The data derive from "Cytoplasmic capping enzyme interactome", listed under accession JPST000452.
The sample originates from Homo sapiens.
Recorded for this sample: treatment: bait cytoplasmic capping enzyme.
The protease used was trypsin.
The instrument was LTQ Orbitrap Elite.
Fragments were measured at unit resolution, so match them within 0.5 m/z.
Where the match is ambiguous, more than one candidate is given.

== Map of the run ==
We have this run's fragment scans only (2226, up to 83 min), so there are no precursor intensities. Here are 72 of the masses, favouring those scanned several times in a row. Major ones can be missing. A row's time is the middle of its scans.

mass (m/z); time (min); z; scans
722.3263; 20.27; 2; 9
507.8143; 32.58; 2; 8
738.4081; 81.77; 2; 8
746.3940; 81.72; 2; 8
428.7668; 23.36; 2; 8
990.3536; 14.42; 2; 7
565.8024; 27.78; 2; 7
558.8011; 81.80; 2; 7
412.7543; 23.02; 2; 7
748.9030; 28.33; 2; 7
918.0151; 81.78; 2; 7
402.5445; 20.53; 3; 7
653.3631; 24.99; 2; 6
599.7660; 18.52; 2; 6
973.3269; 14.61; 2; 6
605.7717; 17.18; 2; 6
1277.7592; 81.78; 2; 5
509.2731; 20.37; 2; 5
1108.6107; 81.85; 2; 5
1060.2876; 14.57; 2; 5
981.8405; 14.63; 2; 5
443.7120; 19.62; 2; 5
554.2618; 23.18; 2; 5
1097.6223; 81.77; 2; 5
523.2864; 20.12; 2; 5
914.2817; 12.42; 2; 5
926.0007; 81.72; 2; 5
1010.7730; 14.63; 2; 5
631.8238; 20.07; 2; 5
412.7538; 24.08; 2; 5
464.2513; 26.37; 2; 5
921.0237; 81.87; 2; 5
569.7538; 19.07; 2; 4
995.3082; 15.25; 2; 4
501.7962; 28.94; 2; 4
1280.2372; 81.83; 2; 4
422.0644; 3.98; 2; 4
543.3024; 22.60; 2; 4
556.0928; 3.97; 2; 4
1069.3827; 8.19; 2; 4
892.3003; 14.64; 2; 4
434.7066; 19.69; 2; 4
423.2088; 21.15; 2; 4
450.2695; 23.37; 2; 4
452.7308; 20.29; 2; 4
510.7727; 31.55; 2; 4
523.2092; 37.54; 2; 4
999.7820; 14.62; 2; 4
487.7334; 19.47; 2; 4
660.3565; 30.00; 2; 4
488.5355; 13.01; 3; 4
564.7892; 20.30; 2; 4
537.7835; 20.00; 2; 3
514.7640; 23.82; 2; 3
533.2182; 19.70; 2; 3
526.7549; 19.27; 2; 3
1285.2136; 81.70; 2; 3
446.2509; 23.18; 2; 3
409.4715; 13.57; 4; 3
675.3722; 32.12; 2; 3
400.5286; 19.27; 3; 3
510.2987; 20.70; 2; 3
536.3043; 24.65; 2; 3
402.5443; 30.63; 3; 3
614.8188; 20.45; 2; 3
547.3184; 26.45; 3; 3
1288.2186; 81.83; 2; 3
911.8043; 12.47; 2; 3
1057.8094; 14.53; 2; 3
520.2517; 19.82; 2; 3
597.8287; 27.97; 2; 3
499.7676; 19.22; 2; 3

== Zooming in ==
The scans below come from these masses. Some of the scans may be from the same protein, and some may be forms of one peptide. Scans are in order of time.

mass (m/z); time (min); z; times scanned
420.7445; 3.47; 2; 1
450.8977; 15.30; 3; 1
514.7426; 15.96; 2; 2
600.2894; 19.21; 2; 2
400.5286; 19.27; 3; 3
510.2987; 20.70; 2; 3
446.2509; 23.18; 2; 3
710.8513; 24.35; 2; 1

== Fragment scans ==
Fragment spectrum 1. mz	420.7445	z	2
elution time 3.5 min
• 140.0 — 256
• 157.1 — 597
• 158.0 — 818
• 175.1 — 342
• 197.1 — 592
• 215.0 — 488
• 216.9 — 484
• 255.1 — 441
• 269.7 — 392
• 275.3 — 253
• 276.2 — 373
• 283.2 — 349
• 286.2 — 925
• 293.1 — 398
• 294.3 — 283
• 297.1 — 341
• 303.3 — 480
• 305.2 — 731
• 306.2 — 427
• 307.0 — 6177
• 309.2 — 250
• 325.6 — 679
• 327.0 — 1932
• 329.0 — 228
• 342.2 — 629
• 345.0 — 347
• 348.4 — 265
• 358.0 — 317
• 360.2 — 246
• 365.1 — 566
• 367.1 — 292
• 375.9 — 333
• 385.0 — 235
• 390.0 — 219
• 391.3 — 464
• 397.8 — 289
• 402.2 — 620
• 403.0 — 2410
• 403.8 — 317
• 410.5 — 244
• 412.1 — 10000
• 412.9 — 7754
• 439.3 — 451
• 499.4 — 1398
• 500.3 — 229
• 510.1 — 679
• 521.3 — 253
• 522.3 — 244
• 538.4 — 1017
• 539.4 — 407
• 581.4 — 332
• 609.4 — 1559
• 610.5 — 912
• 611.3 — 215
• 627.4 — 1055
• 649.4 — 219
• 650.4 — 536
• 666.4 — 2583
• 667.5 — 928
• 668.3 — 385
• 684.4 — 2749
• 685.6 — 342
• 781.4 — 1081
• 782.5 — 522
Candidate peptides:
* RGQPVAGR (99%)
From: mRNA-capping enzyme (RNGTT, O60942)
Identified fragments: y_1 +R = 175.1 | y_3 +AG = 303.3 | y_4 +V = 402.2 | y_5 +P = 499.4 | y_6 +Q = 627.4 | y_7 +G = 684.4 | b_3 +RGQ = 342.2 | b_4 +P = 439.3 | b_5 +V = 538.4 | b_6 +A = 609.4 | b_7 +G = 666.4 | y_1-NH3 = 158.0 | y_3-NH3 = 286.2 | b_2-NH3 = 197.1 | b_5-NH3 = 521.3 | b_7-NH3 = 649.4 | a_6 = 581.4 | precursor-H2O++ = 412.1 | y_5 iso1 = 500.3 | b_5 iso1 = 539.4 | b_7 iso1 = 667.5 | y_7 iso1 = 685.6

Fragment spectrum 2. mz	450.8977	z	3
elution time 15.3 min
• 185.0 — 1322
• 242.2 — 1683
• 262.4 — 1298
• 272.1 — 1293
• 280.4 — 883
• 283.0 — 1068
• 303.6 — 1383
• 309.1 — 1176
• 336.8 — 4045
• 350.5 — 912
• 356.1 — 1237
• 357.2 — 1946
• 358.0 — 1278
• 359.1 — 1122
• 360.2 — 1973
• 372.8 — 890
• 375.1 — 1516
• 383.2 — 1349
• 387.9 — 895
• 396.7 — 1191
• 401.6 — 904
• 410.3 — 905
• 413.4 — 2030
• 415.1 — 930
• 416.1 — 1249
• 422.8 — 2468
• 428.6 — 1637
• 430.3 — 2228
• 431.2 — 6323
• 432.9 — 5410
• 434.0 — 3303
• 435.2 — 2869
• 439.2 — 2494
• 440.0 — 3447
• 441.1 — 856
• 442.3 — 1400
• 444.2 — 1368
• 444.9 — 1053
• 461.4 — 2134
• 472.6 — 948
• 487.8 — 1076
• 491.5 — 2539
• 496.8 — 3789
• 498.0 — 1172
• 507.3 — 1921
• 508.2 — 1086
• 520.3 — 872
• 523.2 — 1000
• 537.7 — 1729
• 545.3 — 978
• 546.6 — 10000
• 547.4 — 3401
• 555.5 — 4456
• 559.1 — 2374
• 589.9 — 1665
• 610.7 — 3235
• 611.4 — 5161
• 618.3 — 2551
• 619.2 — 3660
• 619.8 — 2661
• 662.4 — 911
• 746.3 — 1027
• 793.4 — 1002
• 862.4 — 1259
Candidate peptides:
* IQQHVGEEASPR (99%)
From: Rho guanine nucleotide exchange factor 40 (ARHGEF40, Q8TER5)
Identified fragments: y_2 +PR = 272.1 | y_4 +AS = 430.3 | y_5 +E = 559.1 | y_8++ +VGE = 422.8 | y_9++ +H = 491.5 | y_10++ +Q = 555.5 | y_11++ +Q = 619.2 | b_2 +IQ = 242.2 | b_4 +QH = 507.3 | b_7++ +VGE = 396.7 | b_8++ +E = 461.4 | b_9++ +A = 496.8

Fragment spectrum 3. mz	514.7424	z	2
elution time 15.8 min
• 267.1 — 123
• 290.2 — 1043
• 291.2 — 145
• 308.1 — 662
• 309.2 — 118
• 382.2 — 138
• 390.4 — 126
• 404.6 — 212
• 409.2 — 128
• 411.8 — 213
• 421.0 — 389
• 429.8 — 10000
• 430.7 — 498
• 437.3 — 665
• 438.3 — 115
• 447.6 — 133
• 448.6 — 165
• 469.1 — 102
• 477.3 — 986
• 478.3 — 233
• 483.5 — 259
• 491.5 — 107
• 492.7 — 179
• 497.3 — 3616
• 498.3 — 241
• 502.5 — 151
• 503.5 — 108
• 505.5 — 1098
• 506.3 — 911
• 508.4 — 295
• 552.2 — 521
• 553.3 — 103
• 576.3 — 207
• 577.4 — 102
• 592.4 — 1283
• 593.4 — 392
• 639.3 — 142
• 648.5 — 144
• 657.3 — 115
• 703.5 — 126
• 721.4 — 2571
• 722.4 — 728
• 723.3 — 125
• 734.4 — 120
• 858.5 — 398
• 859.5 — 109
Candidate peptides:
* SSDFSRSSR (90%)
From: Bridge-like lipid transfer protein family member 1 (BLTP1, Q2LD37)
Identified fragments: y_5 = 592.4 | b_3 +SSD = 290.2 | b_4 +F = 437.3 | y_6-H2O = 721.4 | b_4 iso1 = 438.3 | y_5 iso1 = 593.4

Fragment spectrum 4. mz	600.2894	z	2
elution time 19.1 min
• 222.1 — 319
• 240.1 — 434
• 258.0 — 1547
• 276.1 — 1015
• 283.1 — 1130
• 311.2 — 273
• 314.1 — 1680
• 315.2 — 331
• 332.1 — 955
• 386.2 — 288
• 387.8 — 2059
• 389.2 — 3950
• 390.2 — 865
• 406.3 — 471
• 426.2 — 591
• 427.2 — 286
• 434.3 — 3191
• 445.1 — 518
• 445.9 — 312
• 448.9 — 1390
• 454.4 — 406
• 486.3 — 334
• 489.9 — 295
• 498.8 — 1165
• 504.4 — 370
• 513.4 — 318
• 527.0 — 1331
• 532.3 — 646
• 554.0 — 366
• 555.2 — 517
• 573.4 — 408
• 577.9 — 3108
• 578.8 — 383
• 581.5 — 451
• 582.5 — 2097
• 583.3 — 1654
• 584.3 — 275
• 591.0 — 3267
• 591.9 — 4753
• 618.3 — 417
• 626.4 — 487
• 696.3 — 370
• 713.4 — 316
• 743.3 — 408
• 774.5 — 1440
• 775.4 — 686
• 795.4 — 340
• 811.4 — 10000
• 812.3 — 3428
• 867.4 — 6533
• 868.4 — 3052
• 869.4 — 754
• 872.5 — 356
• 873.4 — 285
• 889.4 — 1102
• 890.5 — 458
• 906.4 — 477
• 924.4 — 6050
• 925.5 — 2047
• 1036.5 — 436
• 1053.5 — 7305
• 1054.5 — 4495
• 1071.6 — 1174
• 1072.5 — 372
Candidate peptides:
* FYDRNDIEK (99%)
From: mRNA-capping enzyme (RNGTT, O60942)
Identified fragments: y_2 +EK = 276.1 | y_3 +I = 389.2 | y_5 +ND = 618.3 | y_6 +R = 774.5 | y_6++ = 387.8 | y_7 +D = 889.4 | y_8++ +Y = 527.0 | b_2 +FY = 311.2 | b_3 +D = 426.2 | b_4 +R = 582.5 | b_5 +N = 696.3 | b_6 +D = 811.4 | b_7 +I = 924.4 | b_8 +E = 1053.5 | y_4-H2O = 486.3 | y_7-NH3 = 872.5 | b_7-H2O = 906.4 | b_8-NH3 = 1036.5 | precursor-H2O++ = 591.0 | y_3 iso1 = 390.2 | y_6 iso1 = 775.4 | b_6 iso1 = 812.3 | y_7 iso1 = 890.5 | b_7 iso1 = 925.5 | b_8 iso1 = 1054.5

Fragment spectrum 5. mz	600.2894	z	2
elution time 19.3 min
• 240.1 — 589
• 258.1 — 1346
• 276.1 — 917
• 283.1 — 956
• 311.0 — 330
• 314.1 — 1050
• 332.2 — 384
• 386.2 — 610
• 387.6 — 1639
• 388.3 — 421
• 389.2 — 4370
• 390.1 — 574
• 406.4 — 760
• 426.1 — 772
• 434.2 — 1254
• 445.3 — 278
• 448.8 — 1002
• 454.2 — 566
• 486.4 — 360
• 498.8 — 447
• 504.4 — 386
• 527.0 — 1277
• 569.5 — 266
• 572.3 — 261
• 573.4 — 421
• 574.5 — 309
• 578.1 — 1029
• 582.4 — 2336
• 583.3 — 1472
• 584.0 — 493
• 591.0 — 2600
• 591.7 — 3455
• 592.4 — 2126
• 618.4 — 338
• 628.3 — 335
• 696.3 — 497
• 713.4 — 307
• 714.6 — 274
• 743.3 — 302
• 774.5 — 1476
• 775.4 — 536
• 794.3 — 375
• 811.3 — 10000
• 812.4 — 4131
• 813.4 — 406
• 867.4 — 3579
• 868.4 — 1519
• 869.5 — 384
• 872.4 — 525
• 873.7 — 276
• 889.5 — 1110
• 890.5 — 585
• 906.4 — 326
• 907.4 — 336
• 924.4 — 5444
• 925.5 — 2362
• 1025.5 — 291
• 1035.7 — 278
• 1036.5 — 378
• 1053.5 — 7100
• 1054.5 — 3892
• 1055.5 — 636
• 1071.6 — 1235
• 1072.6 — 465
Same precursor as scan 4 and at about the same time. The peaks in common include scan 4's b_8, y_2, y_3, y_5, y_6, y_6++, y_7 and y_8++.
Candidate peptides:
* FYDRNDIEK (99%)
From: mRNA-capping enzyme (RNGTT, O60942)
Identified fragments: y_2 +EK = 276.1 | y_3 +I = 389.2 | y_4 +D = 504.4 | y_5 +N = 618.4 | y_6 +R = 774.5 | y_6++ = 387.6 | y_7 +D = 889.5 | y_7++ = 445.3 | y_8++ +Y = 527.0 | b_3 +FYD = 426.1 | b_4 +R = 582.4 | b_5 +N = 696.3 | b_6 +D = 811.3 | b_7 +I = 924.4 | b_8 +E = 1053.5 | y_4-H2O = 486.4 | y_7-NH3 = 872.4 | b_6-NH3 = 794.3 | b_7-H2O = 906.4 | b_7-NH3 = 907.4 | b_8-NH3 = 1036.5 | a_2 = 283.1 | a_8 = 1025.5 | precursor-H2O++ = 591.7 | y_3 iso1 = 390.1 | y_6 iso1 = 775.4 | b_6 iso1 = 812.4 | y_7 iso1 = 890.5 | b_7 iso1 = 925.5 | b_8 iso1 = 1054.5

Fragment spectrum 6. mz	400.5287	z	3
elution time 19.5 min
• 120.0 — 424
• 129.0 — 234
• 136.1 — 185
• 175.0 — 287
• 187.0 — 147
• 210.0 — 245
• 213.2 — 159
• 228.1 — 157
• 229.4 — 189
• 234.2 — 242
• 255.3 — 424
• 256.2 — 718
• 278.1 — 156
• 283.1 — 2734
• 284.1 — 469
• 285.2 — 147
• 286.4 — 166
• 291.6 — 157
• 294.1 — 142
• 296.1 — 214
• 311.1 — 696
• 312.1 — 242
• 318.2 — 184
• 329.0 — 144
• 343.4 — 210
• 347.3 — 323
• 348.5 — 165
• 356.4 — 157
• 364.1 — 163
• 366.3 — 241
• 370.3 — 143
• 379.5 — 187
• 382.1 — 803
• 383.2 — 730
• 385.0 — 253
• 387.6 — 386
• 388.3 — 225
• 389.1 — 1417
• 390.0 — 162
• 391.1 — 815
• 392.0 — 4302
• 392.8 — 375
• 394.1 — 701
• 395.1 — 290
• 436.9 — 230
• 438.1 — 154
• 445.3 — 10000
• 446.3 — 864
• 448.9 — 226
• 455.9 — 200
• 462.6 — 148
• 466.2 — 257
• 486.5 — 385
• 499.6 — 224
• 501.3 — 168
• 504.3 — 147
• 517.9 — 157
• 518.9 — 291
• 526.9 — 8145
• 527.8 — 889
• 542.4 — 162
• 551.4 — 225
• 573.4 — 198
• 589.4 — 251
Same neutral mass as scan 4, in a different charge state and at about the same time. Recurring here: scan 4's b_2, y_3 and y_8++.
Candidate peptides:
* FYDRNDIEK (99%)
From: mRNA-capping enzyme (RNGTT, O60942)
Identified fragments: y_3 +IEK = 389.1 | y_7++ = 445.3 | y_8++ +Y = 526.9 | b_2 +FY = 311.1 | y_3 iso1 = 390.0

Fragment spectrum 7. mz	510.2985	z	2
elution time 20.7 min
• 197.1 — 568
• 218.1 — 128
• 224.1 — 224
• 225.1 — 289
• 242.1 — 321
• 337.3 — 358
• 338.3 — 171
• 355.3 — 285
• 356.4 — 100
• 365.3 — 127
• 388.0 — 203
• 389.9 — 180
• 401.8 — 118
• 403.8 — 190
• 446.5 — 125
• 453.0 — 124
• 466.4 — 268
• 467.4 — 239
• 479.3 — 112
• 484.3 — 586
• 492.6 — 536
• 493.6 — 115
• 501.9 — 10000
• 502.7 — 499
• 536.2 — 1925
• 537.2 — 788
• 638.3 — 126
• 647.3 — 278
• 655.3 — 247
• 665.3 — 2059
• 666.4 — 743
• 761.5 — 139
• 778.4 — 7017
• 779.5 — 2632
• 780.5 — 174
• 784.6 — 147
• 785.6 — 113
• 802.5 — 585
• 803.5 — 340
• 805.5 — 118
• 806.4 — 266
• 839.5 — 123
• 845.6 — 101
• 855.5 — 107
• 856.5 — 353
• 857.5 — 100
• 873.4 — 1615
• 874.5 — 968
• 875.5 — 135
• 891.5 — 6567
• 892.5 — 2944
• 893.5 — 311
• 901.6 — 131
Candidate peptides:
* KLLEGNFAK (99%)
From: mRNA-capping enzyme (RNGTT, O60942)
Identified fragments: y_5 = 536.2 | y_6 +E = 665.3 | y_7 +L = 778.4 | y_8 +L = 891.5 | b_2 +KL = 242.1 | b_3 +L = 355.3 | b_4 +E = 484.3 | b_6 +GN = 655.3 | b_7 +F = 802.5 | b_8 +A = 873.4 | y_6-H2O = 647.3 | b_2-H2O = 224.1 | b_2-NH3 = 225.1 | b_3-H2O = 337.3 | b_4-H2O = 466.4 | b_8-NH3 = 856.5 | b_3 iso1 = 356.4 | y_5 iso1 = 537.2 | y_6 iso1 = 666.4 | y_7 iso1 = 779.5 | b_7 iso1 = 803.5 | b_8-NH3 iso1 = 857.5 | y_8 iso1 = 892.5

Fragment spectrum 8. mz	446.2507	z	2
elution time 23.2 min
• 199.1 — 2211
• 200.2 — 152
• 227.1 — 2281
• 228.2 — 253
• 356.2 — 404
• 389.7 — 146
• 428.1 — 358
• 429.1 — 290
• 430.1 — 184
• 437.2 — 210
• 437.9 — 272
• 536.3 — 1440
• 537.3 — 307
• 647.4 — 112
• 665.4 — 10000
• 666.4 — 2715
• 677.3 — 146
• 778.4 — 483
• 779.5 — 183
Compared with scan 7, the neutral mass is about 128.10 Da lighter. Recurring here: scan 7's y_5, y_6 and y_7. Shifted by that mass: scan 7's b_3 to 227.1 (b_2 here), b_4 to 356.2 (b_3 here).
Candidate peptides:
* LLEGNFAK (90%)
From: mRNA-capping enzyme (RNGTT, O60942)
Identified fragments: y_5 = 536.3 | y_6 +E = 665.4 | y_7 +L = 778.4 | b_2 +LL = 227.1 | b_3 +E = 356.2 | y_6-H2O = 647.4 | a_2 = 199.1 | precursor-H2O++ = 437.2 | y_5 iso1 = 537.3 | y_6 iso1 = 666.4 | y_7 iso1 = 779.5

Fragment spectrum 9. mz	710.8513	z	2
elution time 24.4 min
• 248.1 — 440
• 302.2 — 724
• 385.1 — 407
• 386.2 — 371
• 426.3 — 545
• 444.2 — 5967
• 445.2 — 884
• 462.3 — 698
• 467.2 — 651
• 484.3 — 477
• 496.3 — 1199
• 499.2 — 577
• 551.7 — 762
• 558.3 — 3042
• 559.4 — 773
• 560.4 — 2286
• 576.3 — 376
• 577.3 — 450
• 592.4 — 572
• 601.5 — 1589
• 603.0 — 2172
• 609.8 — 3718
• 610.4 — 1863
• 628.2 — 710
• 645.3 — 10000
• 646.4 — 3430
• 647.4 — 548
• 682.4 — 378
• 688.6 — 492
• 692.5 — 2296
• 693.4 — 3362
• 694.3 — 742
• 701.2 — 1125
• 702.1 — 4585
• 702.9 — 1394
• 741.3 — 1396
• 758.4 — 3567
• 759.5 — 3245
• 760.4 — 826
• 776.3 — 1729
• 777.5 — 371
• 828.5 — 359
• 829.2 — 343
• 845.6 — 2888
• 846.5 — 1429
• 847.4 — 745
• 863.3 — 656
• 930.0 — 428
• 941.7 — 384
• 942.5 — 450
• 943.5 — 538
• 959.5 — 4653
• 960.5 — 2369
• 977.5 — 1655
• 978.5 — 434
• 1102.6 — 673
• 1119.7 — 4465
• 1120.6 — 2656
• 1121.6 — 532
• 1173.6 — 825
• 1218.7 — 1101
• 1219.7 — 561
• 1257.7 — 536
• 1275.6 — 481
Candidate peptides:
* MAVC[+57.0215]NSISNPVTK (99%)
From: mRNA-capping enzyme (RNGTT, O60942)
Identified fragments: y_2 +TK = 248.1 | y_4 +PV = 444.2 | y_5 +N = 558.3 | y_6 +S = 645.3 | y_7 +I = 758.4 | y_8 +S = 845.6 | y_9 +N = 959.5 | y_10 +C[+57.0215] = 1119.7 | y_10++ = 560.4 | y_11 +V = 1218.7 | y_11++ = 609.8 | b_3 +MAV = 302.2 | b_4 +C[+57.0215] = 462.3 | b_5 +N = 576.3 | b_7 +SI = 776.3 | b_8 +S = 863.3 | b_9 +N = 977.5 | b_11 +PV = 1173.6 | y_4-H2O = 426.3 | y_9-NH3 = 942.5 | b_12-NH3 = 1257.7 | precursor-H2O++ = 702.1 | y_4 iso1 = 445.2 | y_5 iso1 = 559.4 | y_6 iso1 = 646.4 | b_7 iso1 = 777.5 | y_8 iso1 = 846.5 | y_9 iso1 = 960.5 | b_9 iso1 = 978.5 | y_10 iso1 = 1120.6 | y_11 iso1 = 1219.7

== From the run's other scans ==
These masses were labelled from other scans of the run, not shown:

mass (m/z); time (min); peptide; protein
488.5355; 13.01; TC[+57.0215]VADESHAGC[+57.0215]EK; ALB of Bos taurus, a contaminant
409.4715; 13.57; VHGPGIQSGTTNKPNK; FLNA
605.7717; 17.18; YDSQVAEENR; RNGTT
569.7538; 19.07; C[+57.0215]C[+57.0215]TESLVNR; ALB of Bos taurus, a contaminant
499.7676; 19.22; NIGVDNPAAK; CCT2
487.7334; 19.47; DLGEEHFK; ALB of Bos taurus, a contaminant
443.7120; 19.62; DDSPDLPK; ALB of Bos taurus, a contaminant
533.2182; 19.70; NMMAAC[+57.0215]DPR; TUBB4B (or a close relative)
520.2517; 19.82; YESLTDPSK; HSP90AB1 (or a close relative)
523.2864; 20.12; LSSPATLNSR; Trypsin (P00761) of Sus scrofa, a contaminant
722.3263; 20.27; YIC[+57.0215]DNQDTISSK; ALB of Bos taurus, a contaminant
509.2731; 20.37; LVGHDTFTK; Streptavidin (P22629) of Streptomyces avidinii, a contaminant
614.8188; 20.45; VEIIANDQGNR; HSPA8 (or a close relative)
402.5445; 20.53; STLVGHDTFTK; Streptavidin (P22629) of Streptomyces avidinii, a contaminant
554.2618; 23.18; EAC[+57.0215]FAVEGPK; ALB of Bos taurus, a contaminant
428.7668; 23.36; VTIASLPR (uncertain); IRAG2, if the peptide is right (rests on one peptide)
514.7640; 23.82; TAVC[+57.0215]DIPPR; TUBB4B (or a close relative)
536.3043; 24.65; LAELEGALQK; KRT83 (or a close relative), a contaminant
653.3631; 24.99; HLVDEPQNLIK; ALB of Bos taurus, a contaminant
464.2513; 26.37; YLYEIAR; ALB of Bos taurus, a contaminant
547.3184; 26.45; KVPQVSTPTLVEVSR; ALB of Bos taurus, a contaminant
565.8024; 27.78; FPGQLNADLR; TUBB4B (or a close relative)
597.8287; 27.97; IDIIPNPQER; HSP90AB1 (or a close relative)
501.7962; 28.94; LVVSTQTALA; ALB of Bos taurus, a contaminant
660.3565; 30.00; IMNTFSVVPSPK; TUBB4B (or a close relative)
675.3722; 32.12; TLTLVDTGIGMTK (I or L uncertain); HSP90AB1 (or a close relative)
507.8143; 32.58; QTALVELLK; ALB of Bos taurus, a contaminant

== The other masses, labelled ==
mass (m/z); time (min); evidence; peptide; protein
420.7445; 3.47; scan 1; RGQPVAGR; RNGTT
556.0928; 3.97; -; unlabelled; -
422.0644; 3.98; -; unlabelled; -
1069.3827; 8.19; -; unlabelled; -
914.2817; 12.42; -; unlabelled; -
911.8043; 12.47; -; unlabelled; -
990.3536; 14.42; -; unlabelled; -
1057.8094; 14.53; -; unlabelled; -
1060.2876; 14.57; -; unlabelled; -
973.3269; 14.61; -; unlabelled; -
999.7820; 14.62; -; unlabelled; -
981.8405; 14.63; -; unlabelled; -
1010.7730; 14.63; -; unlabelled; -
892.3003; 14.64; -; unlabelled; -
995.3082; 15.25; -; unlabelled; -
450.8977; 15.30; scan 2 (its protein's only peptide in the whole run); IQQHVGEEASPR; ARHGEF40 (rests on one peptide)
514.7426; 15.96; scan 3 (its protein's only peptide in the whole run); SSDFSRSSR; BLTP1 (rests on one peptide)
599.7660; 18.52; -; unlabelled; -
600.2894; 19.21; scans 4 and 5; FYDRNDIEK; RNGTT
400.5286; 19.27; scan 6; FYDRNDIEK; RNGTT
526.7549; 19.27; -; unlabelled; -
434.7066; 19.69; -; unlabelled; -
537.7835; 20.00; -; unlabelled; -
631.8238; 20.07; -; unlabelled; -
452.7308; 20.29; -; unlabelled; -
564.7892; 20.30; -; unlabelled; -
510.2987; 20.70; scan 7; KLLEGNFAK; RNGTT
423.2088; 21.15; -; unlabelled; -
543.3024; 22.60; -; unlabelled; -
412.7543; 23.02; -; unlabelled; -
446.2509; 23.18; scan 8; LLEGNFAK; RNGTT
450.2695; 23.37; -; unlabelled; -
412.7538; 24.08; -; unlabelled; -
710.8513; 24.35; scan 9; MAVC[+57.0215]NSISNPVTK; RNGTT
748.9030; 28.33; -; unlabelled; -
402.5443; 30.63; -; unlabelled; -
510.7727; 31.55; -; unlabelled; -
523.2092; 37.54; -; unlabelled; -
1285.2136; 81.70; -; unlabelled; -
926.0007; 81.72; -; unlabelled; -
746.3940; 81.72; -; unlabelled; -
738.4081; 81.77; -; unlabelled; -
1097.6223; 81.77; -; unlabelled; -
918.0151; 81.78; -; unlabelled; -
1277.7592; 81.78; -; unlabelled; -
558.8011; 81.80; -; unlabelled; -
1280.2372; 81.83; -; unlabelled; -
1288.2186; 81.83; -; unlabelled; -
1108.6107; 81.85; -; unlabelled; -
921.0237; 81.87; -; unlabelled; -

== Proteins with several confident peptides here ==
- Scans 1, 4, 5, 6, 7, 8 and 9: 5 peptides of mRNA-capping enzyme (RNGTT, O60942). These scans cover residues 16-23, 73-81, 423-431 and 543-555 of its 597 residues.